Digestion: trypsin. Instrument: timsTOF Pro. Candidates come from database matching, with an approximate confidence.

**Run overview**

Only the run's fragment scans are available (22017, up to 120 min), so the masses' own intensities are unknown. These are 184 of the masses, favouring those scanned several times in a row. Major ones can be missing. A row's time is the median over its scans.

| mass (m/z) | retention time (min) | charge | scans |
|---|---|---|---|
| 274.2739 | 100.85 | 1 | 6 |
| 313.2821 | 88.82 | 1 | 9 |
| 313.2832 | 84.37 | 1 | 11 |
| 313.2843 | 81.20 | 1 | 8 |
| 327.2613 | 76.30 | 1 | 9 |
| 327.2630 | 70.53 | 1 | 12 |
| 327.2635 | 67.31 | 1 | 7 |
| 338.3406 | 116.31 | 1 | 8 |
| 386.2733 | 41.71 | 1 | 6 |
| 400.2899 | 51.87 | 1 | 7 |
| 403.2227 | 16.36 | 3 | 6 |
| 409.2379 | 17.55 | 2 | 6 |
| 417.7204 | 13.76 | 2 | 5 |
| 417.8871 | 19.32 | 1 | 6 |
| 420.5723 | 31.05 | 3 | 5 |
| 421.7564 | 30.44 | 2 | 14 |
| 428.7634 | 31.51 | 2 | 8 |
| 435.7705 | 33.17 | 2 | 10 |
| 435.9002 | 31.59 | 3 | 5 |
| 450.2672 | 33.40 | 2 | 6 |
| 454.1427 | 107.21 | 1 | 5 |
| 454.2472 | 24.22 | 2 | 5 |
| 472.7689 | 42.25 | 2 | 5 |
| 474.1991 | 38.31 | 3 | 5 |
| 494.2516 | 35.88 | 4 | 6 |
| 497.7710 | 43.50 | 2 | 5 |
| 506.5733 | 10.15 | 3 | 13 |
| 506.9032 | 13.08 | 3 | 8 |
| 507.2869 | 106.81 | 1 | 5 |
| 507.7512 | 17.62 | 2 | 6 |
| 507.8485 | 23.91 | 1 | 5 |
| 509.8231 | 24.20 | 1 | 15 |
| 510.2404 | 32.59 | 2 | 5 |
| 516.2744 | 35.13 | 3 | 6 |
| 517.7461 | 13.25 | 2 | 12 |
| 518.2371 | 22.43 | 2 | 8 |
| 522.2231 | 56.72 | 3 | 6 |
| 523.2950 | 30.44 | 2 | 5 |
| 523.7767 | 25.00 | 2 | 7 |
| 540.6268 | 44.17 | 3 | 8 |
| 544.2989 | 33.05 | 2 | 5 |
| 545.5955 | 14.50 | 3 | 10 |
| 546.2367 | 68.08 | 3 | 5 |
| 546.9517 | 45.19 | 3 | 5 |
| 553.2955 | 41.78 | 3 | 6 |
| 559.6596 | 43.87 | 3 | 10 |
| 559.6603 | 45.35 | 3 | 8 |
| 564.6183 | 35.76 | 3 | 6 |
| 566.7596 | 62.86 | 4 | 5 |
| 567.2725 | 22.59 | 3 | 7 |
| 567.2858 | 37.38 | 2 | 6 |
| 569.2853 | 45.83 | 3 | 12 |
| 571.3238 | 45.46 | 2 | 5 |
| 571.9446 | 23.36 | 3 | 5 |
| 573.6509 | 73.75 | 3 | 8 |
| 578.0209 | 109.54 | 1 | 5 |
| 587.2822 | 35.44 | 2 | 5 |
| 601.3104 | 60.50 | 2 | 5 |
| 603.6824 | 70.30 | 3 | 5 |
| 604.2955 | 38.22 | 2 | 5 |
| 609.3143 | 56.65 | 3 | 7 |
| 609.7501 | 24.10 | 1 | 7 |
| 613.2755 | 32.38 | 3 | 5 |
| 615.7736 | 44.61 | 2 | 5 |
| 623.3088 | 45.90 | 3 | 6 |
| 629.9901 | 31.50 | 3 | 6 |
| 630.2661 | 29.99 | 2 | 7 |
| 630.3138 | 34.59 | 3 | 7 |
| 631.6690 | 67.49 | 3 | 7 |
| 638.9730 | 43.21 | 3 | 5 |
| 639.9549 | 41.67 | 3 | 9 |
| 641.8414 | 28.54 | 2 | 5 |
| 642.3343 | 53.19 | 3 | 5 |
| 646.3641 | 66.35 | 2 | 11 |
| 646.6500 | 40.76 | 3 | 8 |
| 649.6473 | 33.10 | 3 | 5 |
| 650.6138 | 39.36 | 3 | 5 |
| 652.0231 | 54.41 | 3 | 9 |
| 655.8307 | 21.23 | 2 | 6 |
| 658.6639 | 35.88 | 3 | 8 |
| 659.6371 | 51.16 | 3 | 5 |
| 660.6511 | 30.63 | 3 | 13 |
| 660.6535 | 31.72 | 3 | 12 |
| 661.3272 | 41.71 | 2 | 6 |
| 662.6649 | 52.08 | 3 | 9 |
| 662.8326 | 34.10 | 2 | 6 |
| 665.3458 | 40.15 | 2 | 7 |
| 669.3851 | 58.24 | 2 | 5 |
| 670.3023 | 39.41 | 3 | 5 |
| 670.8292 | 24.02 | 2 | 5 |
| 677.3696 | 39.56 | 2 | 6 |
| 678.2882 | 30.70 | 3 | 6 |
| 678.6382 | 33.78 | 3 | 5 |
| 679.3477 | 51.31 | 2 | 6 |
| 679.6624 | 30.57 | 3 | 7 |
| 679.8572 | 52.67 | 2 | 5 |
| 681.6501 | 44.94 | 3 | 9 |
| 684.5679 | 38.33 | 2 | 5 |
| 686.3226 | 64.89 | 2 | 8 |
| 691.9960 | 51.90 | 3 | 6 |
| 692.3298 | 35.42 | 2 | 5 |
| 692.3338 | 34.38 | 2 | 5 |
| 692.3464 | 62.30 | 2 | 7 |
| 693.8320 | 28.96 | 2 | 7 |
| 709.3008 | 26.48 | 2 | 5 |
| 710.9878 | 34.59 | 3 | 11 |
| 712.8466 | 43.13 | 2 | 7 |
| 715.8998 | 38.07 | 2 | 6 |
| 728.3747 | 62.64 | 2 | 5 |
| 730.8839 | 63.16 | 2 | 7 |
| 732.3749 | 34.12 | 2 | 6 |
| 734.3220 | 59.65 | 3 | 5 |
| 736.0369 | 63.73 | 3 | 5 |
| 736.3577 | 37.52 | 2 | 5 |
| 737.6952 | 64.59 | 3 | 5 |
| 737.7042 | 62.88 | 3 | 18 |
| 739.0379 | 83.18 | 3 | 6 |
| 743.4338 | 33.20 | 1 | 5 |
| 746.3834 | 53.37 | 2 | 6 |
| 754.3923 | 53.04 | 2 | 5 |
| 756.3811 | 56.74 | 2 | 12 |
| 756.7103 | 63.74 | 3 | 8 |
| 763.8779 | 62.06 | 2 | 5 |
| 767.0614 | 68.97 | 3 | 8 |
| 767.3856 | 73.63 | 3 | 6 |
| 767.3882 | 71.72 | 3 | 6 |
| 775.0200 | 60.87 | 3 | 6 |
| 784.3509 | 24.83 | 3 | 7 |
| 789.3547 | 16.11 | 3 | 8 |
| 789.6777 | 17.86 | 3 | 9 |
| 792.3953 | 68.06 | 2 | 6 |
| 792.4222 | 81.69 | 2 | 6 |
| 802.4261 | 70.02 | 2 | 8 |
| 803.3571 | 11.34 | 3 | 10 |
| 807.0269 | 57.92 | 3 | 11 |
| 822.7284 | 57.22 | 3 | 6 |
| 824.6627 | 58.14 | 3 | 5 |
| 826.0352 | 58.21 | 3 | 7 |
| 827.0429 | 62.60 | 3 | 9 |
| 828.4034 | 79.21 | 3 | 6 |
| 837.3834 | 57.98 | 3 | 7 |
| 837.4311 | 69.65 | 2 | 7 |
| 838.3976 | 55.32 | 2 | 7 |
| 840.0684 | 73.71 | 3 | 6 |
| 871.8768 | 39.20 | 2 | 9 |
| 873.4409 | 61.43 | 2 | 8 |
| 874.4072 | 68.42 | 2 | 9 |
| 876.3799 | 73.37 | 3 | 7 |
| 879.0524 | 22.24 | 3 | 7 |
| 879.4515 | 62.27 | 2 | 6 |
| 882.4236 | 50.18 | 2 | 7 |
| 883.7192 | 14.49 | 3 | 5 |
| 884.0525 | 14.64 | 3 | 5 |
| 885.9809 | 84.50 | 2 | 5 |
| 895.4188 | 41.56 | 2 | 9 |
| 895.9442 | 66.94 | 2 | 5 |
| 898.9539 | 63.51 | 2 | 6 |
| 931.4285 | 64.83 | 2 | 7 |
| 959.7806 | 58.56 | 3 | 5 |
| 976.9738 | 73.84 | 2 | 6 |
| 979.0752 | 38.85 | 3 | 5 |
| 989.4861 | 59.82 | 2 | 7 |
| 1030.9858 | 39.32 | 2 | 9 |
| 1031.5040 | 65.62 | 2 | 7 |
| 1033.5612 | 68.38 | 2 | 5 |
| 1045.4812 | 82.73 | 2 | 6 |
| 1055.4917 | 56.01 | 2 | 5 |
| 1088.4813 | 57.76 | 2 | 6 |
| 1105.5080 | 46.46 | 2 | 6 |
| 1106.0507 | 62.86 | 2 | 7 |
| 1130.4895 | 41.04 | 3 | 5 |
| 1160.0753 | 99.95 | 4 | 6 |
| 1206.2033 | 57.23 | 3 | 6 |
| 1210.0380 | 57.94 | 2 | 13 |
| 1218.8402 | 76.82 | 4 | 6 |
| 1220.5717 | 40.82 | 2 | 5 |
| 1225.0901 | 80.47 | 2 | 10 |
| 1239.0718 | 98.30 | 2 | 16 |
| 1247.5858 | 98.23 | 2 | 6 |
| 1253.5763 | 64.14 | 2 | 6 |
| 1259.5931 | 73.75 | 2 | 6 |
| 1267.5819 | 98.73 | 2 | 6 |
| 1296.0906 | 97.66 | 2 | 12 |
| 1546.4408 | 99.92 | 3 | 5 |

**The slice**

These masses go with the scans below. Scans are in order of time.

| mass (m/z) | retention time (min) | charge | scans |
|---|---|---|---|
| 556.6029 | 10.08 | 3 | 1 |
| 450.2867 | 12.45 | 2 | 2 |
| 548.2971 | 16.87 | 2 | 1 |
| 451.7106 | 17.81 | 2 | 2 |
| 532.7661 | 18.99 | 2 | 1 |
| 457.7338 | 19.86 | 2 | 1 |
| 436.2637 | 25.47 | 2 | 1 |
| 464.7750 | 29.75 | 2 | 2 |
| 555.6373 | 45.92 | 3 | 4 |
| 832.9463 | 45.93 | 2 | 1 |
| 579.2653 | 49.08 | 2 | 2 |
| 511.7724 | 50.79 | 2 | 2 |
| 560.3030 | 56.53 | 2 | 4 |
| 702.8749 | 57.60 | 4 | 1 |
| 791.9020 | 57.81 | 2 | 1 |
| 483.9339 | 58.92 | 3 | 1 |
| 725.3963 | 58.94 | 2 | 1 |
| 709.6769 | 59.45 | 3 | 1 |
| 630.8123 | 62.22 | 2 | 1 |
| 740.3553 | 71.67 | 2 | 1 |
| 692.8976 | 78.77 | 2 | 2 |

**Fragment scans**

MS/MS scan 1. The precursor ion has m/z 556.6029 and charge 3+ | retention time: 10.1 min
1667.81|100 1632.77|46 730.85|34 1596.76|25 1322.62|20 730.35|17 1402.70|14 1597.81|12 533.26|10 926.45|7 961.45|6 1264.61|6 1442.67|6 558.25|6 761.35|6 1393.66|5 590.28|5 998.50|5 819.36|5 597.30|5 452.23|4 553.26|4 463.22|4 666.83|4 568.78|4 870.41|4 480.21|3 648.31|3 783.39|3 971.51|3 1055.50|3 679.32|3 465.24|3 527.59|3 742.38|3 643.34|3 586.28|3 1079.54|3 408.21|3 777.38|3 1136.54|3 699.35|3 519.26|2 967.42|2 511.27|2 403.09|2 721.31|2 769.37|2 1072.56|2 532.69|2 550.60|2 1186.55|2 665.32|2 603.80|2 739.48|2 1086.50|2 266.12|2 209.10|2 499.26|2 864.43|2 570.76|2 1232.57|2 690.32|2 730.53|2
Fragment annotation: y5 533.26; y6 +G 590.28; y11 961.45; y13 +DR 1232.57; y15 +AV 1402.70; y16++ +G 730.35; y17 +H 1596.76; b2 +AH 209.10; b3 +G 266.12; b14++ 603.80; b17++ +GEE 761.35; y16-NH3 1442.67; b7-NH3 690.32; parent-H2O+++ 550.60; parent 1667.81
Sequence: AHGAVDRAASAAGAGEEK
Confidence: confident

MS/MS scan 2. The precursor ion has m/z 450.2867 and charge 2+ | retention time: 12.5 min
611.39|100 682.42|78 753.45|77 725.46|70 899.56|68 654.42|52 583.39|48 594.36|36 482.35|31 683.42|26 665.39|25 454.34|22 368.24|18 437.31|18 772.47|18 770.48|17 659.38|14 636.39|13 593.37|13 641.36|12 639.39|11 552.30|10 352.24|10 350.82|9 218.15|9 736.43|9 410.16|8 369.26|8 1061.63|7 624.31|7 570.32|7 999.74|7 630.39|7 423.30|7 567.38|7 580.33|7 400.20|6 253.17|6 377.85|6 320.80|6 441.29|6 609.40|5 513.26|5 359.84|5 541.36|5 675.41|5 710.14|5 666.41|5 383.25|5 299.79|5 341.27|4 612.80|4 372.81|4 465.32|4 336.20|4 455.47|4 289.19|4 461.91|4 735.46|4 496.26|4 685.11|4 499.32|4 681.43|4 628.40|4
Fragment annotation: y2 +AK 218.15; y3 +A 289.19; y6 +VLE 630.39; b3 +RIV 369.26; b4 +L 482.35; b5 +E 611.39; b6 +A 682.42; b7 +A 753.45; y7-H2O 725.46; b2-NH3 253.17; b3-NH3 352.24; b4-NH3 465.32; b5-H2O 593.37; b5-NH3 594.36; b6-NH3 665.39; b7-H2O 735.46; b7-NH3 736.43; a3 341.27; a5 583.39; parent-H2O++ 441.29
Sequence: RIVLEAAK
Confidence: confident

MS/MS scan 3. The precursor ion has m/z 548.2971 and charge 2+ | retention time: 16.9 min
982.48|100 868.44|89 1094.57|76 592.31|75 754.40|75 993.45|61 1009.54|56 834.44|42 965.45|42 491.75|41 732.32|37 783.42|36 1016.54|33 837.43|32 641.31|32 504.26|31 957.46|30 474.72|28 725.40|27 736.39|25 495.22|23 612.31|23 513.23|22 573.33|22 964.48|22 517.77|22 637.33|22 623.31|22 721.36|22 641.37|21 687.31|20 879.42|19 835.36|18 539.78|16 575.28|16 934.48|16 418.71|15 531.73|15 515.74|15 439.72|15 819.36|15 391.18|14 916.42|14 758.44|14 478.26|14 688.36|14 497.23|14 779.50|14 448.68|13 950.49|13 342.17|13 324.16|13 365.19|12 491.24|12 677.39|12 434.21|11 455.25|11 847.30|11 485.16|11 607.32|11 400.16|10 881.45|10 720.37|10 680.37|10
Fragment annotation: y3 +EDK 391.18; y4 +L 504.26; y5 +H 641.31; y6 +L 754.40; y7 +N 868.44; y8 +N 982.48; y8++ 491.75; b3 +INN 342.17; b4 +L 455.25; b5 +H 592.31; b7 +LE 834.44; y5-H2O 623.31; y6-H2O 736.39; y8-H2O 964.48; y8-NH3 965.45; b3-H2O 324.16; b5-NH3 575.28; b6-NH3 688.36; parent-NH3++ 539.78; int. NLH 365.19
Sequence: INNLHLEDK
Confidence: confident

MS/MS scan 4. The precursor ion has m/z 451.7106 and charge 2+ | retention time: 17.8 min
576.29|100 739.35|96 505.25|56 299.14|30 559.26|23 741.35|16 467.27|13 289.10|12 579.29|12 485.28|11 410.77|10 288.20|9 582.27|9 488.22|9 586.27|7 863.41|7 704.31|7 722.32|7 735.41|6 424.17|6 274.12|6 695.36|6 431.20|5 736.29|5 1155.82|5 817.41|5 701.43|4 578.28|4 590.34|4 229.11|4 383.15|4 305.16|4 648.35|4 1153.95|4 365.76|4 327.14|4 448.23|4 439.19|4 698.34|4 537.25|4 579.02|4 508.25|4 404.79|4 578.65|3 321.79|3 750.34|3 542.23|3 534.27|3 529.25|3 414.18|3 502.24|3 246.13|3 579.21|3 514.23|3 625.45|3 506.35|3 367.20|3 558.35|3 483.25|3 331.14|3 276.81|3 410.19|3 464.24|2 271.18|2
Fragment annotation: y2 +IR 288.20; y3 +C[Carbamidomethyl] 448.23; y4 +G 505.25; y5 +A 576.29; y6 +Y 739.35; b2 +YY 327.14; y2-NH3 271.18; y3-NH3 431.20; y4-NH3 488.22; y5-NH3 559.26; y6-NH3 722.32; a2 299.14; int. C[Carbamidomethyl]I-CO 246.13; int. C[Carbamidomethyl]I 274.12; int. AGC[Carbamidomethyl] 289.10; int. GC[Carbamidomethyl]I 331.14
Sequence: YYAGC[Carbamidomethyl]IR
Confidence: confident

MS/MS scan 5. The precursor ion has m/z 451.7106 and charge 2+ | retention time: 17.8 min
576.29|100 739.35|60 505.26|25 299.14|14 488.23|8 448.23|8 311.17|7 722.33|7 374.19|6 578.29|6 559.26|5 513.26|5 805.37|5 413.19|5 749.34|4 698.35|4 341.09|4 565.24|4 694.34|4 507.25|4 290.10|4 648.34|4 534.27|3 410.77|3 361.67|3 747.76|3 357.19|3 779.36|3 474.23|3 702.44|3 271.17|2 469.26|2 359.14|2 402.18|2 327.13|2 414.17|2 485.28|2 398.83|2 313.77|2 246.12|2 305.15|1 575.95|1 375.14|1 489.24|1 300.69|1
The same precursor as scan 4 and at about the same time. Recurring here: scan 4's b2, y3, y4, y5 and y6.
Fragment annotation: y3 +C[Carbamidomethyl]IR 448.23; y4 +G 505.26; y5 +A 576.29; y6 +Y 739.35; b2 +YY 327.13; y2-NH3 271.17; y4-NH3 488.23; y5-NH3 559.26; y6-NH3 722.33; y6-NH3++ 361.67; a2 299.14
Sequence: YYAGC[Carbamidomethyl]IR
Confidence: confident

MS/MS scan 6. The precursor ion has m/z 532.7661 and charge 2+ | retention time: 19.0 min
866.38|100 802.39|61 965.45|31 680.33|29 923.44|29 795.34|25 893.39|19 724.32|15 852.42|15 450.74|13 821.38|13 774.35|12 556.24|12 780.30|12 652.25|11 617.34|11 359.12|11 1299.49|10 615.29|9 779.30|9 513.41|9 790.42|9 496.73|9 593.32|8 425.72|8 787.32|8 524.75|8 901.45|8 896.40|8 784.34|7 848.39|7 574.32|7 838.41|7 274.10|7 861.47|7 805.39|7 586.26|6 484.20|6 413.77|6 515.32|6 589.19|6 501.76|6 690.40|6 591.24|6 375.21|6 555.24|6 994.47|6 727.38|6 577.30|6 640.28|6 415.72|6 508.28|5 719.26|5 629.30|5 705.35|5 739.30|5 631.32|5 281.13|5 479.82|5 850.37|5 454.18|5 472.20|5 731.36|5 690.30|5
Fragment annotation: y4 508.28; y6 +GD 680.33; y7 +D 795.34; y8 +A 866.38; y9 +V 965.45; y7-CH4SO 731.36; y8-CH4SO 802.39; y8-H2O 848.39
Sequence: VVADGDLTM[Oxidation]K
Confidence: confident

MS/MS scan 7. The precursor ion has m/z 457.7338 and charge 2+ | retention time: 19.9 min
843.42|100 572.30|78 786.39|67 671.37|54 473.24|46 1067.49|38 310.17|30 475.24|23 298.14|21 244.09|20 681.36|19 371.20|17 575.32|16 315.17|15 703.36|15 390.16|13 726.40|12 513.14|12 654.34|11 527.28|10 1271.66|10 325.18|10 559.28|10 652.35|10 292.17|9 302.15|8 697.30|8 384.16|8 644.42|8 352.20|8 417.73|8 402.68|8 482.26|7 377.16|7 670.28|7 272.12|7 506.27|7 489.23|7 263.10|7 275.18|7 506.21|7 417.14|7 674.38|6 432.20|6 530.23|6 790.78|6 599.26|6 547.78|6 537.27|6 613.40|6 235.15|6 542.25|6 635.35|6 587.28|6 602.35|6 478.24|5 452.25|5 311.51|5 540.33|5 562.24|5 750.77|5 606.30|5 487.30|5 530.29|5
Fragment annotation: nothing assigned
Sequence: no reliable match

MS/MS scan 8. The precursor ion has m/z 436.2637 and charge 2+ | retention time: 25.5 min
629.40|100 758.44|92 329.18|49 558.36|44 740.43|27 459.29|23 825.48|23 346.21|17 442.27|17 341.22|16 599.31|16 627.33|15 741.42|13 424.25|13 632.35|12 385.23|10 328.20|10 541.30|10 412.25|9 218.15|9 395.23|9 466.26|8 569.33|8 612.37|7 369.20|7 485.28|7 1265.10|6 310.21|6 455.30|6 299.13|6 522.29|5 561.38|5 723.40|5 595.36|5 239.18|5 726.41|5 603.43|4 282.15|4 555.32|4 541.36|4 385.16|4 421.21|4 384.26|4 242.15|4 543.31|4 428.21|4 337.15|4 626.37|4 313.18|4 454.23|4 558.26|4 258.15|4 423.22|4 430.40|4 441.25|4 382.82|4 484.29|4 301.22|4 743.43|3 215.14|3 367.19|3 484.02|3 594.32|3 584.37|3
Fragment annotation: y2 +AK 218.15; y3 +Q 346.21; y4 +L 459.29; y5 +V 558.36; y6 +A 629.40; y7 +E 758.44; y3-H2O 328.20; y3-NH3 329.18; y4-NH3 442.27; y6-NH3 612.37; y7-H2O 740.43; y7-NH3 741.42; b4-H2O 395.23; int. LQ 242.15; int. LQA 313.18; int. VLQ 341.22; int. AVLQ 412.25
Sequence: LEAVLQAK
Confidence: confident

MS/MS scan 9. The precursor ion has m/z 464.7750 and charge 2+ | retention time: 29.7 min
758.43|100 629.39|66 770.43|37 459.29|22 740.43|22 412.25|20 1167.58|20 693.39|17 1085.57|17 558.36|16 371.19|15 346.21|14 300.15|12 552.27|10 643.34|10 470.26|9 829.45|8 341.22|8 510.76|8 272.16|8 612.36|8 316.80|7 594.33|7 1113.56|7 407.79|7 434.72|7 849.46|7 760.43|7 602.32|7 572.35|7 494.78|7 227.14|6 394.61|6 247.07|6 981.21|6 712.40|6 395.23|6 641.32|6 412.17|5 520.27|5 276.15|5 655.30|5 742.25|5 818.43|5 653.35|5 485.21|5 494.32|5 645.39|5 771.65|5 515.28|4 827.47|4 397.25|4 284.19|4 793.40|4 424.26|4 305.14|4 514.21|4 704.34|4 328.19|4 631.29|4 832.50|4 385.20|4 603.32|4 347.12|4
Against scan 8, this peptide measures about 57.02 Da heavier. The peaks in common include scan 8's y3, y4, y5, y6 and y7.
Fragment annotation: y3 +QAK 346.21; y4 +L 459.29; y5 +V 558.36; y6 +A 629.39; y7 +E 758.43; b2 +[Carbamidomethyl]-LE 300.15; b3 +A 371.19; b4 +V 470.26; y6-NH3 612.36; y7-H2O 740.43; b6-H2O 693.39; a2 272.16
Sequence: [Carbamidomethyl]-LEAVLQAK
Confidence: fairly confident

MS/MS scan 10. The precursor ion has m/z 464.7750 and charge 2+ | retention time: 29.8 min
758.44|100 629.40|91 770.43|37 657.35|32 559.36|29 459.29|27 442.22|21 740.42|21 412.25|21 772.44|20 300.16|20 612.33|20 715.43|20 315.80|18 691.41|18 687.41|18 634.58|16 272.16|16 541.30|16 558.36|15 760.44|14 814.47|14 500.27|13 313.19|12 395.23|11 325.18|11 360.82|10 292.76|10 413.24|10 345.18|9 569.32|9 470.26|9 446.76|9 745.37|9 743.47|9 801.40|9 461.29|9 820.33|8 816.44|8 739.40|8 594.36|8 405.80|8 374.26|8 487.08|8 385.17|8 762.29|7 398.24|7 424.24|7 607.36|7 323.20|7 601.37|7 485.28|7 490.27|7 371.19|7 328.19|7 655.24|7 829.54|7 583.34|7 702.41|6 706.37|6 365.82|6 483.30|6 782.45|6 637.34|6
The same precursor as scan 9 and at about the same time. Shared peaks include scan 9's b2, b3, b4, y4, y5, y6 and y7.
Fragment annotation: y4 459.29; y5 +V 558.36; y6 +A 629.40; y7 +E 758.44; b2 +[Carbamidomethyl]-LE 300.16; b3 +A 371.19; b4 +V 470.26; b5 +L 583.34; b7 +QA 782.45; y7-H2O 740.42; a2 272.16; int. LQA 313.19; int. AVLQ 412.25; int. EAVL 413.24
Sequence: [Carbamidomethyl]-LEAVLQAK
Confidence: leaning

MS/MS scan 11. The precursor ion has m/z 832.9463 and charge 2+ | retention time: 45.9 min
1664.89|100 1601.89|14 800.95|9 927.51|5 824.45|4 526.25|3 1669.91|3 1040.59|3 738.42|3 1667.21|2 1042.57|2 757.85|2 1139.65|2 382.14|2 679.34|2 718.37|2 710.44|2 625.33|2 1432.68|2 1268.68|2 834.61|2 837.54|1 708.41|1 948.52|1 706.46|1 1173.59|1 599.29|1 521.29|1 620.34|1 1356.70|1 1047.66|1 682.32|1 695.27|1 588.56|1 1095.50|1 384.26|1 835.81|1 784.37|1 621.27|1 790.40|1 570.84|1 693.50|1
Fragment annotation: y4 526.25; y5 +V 625.33; y8 +PLL 948.52; b8 927.51; b9 +L 1040.59; b10 +V 1139.65; b11 +E 1268.68; parent-NH3++ 824.45; parent 1664.89
Sequence: VRVM[Oxidation]TNPLLVESYK
Confidence: fairly confident

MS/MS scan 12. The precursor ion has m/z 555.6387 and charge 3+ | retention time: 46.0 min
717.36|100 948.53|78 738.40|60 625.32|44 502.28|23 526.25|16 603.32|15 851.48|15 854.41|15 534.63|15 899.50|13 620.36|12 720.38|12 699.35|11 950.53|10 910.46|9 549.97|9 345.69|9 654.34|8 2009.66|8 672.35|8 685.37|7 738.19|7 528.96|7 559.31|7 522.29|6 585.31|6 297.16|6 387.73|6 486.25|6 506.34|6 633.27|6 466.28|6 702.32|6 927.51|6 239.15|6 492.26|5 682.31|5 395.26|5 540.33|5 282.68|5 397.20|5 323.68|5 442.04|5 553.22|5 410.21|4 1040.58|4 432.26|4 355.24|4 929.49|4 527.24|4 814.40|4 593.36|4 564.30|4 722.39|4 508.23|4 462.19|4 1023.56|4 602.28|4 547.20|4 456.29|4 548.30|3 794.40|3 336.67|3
Same neutral mass as scan 11, in a different charge state and at about the same time. The peaks in common include that scan's b8, b9, y4, y5 and y8.
Fragment annotation: y3 +SYK 397.20; y4 +E 526.25; y5 +V 625.32; y6 +L 738.40; y7 +L 851.48; y8 +P 948.53; b3 +VRV 355.24; b4 +M[Oxidation] 502.28; b5 +T 603.32; b6 +N 717.36; b8 +PL 927.51; b9 +L 1040.58; y4-H2O 508.23; y6-H2O 720.38; b2-NH3 239.15; b5-H2O 585.31; b6-H2O 699.35; b8-NH3 910.46; b9-NH3 1023.56; a8 899.50; parent-NH3+++ 549.97
Sequence: VRVM[Oxidation]TNPLLVESYK
Confidence: confident

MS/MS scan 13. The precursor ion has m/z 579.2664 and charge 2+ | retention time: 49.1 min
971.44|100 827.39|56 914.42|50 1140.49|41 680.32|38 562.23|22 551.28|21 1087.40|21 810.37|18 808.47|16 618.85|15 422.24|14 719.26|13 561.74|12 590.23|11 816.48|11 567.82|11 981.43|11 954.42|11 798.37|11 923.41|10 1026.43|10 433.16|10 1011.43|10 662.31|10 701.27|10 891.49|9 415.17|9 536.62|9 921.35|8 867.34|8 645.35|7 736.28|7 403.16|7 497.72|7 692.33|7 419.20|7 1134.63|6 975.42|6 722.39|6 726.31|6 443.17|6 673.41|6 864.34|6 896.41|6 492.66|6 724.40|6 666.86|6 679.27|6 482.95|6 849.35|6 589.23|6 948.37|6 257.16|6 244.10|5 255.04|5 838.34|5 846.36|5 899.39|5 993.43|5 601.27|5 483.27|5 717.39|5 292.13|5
Fragment annotation: y4 551.28; y5 +E 680.32; y6 +F 827.39; y7 +S 914.42; y8 +G 971.44; y5-H2O 662.31; y7-H2O 896.41; b5-H2O 589.23
Sequence: WGSFEEFQK
Confidence: confident

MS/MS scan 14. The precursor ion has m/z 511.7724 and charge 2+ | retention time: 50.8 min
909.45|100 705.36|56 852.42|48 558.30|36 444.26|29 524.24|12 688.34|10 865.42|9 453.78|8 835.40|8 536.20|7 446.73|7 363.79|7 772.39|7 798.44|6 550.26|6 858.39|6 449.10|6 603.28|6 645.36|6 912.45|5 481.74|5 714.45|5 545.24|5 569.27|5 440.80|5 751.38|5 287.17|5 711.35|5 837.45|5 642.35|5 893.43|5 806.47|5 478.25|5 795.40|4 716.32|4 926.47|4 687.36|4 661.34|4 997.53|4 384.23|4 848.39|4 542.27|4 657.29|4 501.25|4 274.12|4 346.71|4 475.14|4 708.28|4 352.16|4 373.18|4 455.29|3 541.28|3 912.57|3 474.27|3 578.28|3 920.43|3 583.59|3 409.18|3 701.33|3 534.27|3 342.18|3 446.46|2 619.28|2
Fragment annotation: y4 444.26; y5 +N 558.30; y6 +F 705.36; y7 +F 852.42; y8 +G 909.45; y5-NH3 541.28; y6-H2O 687.36; y6-NH3 688.34; y7-NH3 835.40; int. GFF 352.16; int. FFN 409.18
Sequence: IGFFNPTAR
Confidence: confident

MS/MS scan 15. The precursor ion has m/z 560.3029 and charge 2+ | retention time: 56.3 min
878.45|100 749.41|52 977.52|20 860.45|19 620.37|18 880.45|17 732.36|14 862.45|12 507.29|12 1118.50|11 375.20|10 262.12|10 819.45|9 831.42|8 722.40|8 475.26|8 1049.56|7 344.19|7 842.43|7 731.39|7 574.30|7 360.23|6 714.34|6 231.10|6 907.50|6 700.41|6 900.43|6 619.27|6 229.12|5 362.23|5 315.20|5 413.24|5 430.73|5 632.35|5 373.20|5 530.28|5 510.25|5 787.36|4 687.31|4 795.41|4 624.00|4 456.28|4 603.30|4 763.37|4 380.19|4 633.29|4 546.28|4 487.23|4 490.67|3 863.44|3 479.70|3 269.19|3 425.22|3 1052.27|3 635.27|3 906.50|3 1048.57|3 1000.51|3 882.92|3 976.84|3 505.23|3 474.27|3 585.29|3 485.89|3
Fragment annotation: y3 +NVK 360.23; y4 +F 507.29; y5 +L 620.37; y6 +E 749.41; y7 +E 878.45; y8 +V 977.52; y9 +A 1048.57; y7-H2O 860.45; y7-H2O++ 430.73; int. VE 229.12; int. FN 262.12; int. LFN 375.20; int. LFNV 474.27
Sequence: AAVEELFNVK
Confidence: confident

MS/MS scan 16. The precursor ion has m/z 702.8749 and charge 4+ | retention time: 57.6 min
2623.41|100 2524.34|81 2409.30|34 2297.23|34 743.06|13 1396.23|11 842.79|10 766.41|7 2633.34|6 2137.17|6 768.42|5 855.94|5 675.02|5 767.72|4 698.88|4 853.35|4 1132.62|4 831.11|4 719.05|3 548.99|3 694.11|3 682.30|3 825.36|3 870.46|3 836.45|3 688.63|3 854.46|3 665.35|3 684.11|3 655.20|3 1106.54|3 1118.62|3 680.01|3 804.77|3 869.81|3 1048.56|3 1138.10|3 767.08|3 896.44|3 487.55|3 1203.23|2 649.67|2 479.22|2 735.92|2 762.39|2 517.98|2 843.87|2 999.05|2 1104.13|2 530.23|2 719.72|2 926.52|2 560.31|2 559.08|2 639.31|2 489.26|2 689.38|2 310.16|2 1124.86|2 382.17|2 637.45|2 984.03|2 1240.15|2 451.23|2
Fragment annotation: nothing assigned
Sequence: none found

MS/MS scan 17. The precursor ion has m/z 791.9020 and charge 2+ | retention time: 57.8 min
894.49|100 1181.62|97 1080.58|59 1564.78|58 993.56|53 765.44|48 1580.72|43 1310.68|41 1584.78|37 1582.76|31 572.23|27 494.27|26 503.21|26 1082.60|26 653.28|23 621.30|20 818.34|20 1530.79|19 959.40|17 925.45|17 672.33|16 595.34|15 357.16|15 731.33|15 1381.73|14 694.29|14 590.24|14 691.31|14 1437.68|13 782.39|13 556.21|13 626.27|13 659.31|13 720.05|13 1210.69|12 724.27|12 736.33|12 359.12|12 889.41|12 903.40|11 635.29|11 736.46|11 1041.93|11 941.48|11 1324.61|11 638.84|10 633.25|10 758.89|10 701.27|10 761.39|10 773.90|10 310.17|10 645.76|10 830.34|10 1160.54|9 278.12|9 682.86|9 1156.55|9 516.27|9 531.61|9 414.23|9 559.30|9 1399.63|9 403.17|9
Fragment annotation: y2 +YK 310.17; y5 +TAI 595.34; y7 +GL 765.44; y8 +E 894.49; y9 +V 993.56; y10 +S 1080.58; y11 +T 1181.62; y12 +E 1310.68; y13 +A 1381.73; b5 503.21; b6 +S 590.24; b8 +VE 818.34; b12 1160.54; y13-NH3++ 682.86; b6-H2O 572.23
Sequence: [Carbamidomethyl]-GSAETSVEGLTAIYK
Confidence: leaning

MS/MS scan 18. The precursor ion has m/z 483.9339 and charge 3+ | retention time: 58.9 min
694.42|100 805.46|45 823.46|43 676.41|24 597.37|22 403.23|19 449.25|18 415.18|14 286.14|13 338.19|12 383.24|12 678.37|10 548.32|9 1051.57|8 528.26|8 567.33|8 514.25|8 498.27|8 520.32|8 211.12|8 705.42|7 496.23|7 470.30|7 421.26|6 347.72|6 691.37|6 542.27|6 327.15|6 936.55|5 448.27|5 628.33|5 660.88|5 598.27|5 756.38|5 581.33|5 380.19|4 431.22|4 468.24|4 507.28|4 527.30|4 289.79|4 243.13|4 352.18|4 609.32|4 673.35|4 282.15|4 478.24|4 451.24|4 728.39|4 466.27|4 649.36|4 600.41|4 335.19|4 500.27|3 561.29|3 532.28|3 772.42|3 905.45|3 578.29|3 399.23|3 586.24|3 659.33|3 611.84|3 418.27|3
Fragment annotation: y3 +HVK 383.24; y5 +LT 597.37; y6 +P 694.42; y6++ 347.72; y7 +E 823.46; y8 +I 936.55; y9 +D 1051.57; y12++ +VGL 660.88; b3 +EVG 286.14; b4 +L 399.23; b5 +D 514.25; b7 +IE 756.38; y4-H2O 466.27; y6-H2O 676.41; y7-H2O 805.46; y7-H2O++ 403.23; b6-H2O 609.32; int. IE 243.13; int. PLTH 449.25; int. PLTHV 548.32
Sequence: EVGLDIEPLTHVK
Confidence: confident

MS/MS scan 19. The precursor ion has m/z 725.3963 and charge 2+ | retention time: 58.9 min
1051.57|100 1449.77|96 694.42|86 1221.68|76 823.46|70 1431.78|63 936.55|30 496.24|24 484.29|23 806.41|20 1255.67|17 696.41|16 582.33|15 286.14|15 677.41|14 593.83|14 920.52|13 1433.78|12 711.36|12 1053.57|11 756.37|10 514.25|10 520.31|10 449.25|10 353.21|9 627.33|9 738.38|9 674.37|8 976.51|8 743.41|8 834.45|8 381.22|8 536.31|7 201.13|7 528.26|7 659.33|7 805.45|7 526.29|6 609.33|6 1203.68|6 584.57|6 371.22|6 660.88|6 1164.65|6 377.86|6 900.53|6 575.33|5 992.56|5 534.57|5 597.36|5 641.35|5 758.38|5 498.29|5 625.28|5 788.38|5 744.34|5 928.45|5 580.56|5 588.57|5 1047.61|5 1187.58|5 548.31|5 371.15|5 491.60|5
Same neutral mass as scan 18, in a different charge state and at about the same time. Recurring here: that scan's b5, b7, y5, y6, y7, y8, y9 and y12++.
Fragment annotation: y4 484.29; y5 +L 597.36; y6 +P 694.42; y7 +E 823.46; y8 +I 936.55; y9 +D 1051.57; y9++ 526.29; y10 +L 1164.65; y11 +G 1221.68; y12++ +V 660.88; b3 +EVG 286.14; b5 +LD 514.25; b6 +I 627.33; b7 +E 756.37; y7-H2O 805.45; y11-H2O 1203.68; b4-H2O 381.22; b5-H2O 496.24; b6-H2O 609.33; a2 201.13; int. PLTH 449.25
Sequence: EVGLDIEPLTHVK
Confidence: confident

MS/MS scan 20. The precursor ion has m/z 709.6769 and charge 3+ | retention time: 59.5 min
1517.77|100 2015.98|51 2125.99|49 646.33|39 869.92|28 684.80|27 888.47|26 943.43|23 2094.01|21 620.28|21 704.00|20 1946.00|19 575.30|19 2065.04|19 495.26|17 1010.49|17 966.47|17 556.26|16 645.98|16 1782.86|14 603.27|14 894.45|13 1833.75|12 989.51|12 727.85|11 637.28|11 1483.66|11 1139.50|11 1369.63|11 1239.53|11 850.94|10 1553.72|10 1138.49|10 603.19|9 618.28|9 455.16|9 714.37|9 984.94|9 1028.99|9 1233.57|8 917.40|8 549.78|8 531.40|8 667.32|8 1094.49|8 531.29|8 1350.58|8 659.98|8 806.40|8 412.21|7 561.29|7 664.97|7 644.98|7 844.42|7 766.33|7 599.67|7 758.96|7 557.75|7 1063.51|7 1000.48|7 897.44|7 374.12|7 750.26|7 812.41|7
Fragment annotation: y5 575.30; y6 +A 646.33; y8 +EL 888.47; y9 +T 989.51; y9++ 495.26; y11 +DE 1233.57; y14++ +VKY 812.41; y15++ +D 869.92; y16++ +M[Oxidation] 943.43; b6 603.27; b8 +KY 894.45; b10 +DE 1138.49; b11 +T 1239.53; b11++ 620.28; b12++ +E 684.80; b12-H2O 1350.58; parent-NH3+++ 704.00; b10 13C 1139.50
Sequence: AGLM[Oxidation]DVKYDETELAIEADK
Confidence: confident

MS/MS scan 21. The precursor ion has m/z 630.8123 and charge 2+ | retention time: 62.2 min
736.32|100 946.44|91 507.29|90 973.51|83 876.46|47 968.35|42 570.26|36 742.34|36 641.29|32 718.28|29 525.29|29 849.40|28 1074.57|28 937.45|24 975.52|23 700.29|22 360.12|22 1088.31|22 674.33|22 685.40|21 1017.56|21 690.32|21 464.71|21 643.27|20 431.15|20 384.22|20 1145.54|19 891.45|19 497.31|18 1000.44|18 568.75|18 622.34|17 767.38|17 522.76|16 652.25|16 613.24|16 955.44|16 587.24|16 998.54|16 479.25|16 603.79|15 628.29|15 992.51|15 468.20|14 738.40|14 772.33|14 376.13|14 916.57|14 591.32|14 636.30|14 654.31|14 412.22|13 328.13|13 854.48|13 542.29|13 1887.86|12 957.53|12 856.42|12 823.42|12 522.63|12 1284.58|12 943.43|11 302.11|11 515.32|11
Fragment annotation: y7 736.32; y8 +L 849.40; y9 +P 946.44; b5 412.22; b6 +L 525.29; b7 +P 622.34; b10 +DM[Oxidation]A 955.44; b6-H2O 507.29; b10-CH4SO 891.45; b10-H2O 937.45; int. PDM[Oxidation] 360.12; int. PDM[Oxidation]A 431.15; int. PLPDM[Oxidation] 570.26; int. PLPDM[Oxidation]A 641.29
Sequence: GGSLPLPDM[Oxidation]ATSV
Confidence: fairly confident

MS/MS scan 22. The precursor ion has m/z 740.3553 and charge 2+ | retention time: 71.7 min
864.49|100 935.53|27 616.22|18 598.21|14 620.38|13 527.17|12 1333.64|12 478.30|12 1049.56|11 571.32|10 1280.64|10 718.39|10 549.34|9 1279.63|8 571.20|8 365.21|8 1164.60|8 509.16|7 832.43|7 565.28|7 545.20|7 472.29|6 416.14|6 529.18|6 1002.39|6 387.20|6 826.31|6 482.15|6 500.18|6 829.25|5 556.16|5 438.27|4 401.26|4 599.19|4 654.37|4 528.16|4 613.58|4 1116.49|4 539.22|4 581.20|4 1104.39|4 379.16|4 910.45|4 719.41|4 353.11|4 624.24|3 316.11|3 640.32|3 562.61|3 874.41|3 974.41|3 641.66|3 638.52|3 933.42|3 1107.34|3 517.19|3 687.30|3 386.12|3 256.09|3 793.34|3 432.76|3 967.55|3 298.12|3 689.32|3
Fragment annotation: y3 +AFK 365.21; y4 +L 478.30; y5 +A 549.34; y6 +A 620.38; y8 +PF 864.49; y9 +A 935.53; y10 +N 1049.56; y11 +D 1164.60; y12 +D 1279.63; y12++ 640.32; b3 +EAD 316.11; b6 +DNA 616.22; y13-NH3 1333.64; b5-H2O 527.17; b5-NH3 528.16; b6-H2O 598.21; b6-NH3 599.19; int. ADDN 416.14; int. PFAALA 571.32; y12 13C 1280.64
Sequence: EADDNAPFAALAFK
Confidence: confident

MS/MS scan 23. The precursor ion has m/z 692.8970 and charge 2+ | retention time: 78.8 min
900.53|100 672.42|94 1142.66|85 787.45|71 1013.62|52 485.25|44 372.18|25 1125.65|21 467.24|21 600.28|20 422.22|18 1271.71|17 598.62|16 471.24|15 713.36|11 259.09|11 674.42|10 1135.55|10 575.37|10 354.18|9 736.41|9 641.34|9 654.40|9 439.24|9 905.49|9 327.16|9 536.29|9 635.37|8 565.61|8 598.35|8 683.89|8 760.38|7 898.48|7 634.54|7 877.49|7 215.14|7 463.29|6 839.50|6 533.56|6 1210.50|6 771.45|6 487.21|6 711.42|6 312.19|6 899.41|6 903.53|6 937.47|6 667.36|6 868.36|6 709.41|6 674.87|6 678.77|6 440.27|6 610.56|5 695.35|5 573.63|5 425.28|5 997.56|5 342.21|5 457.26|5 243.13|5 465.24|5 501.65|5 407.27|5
Fragment annotation: y5 575.37; y6 +P 672.42; y7 +D 787.45; y8 +L 900.53; y9 +I 1013.62; y10 +E 1142.66; y11 +E 1271.71; b2 +LE 243.13; b3 +E 372.18; b4 +I 485.25; b5 +L 598.35; b6 +D 713.36; y6-H2O 654.40; y10-NH3 1125.65; b4-H2O 467.24; b6-H2O 695.35; b8-H2O 905.49; a2 215.14; a4 457.26; parent-H2O++ 683.89; int. EE 259.09; int. PLT 312.19; int. PLTL 425.28; int. EILD 471.24
Sequence: LEEILDPLTLTK
Confidence: confident

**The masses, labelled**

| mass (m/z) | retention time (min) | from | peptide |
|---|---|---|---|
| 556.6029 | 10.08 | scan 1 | AHGAVDRAASAAGAGEEK |
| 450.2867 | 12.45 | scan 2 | RIVLEAAK |
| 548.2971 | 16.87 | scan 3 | INNLHLEDK |
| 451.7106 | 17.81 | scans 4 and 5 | YYAGC[Carbamidomethyl]IR |
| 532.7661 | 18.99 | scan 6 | VVADGDLTM[Oxidation]K |
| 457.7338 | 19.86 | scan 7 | unassigned |
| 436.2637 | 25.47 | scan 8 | LEAVLQAK |
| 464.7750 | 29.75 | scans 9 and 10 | [Carbamidomethyl]-LEAVLQAK |
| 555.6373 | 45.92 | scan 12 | VRVM[Oxidation]TNPLLVESYK |
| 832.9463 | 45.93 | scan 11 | VRVM[Oxidation]TNPLLVESYK |
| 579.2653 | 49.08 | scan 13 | WGSFEEFQK |
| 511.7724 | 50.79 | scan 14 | IGFFNPTAR |
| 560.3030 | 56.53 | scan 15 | AAVEELFNVK |
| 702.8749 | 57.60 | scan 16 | unassigned |
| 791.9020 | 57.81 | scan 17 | [Carbamidomethyl]-GSAETSVEGLTAIYK (uncertain) |
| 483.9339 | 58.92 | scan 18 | EVGLDIEPLTHVK |
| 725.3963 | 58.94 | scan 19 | EVGLDIEPLTHVK |
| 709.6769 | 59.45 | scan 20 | AGLM[Oxidation]DVKYDETELAIEADK |
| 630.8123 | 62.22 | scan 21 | GGSLPLPDM[Oxidation]ATSV |
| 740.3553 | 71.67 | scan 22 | EADDNAPFAALAFK |
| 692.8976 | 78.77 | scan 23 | LEEILDPLTLTK |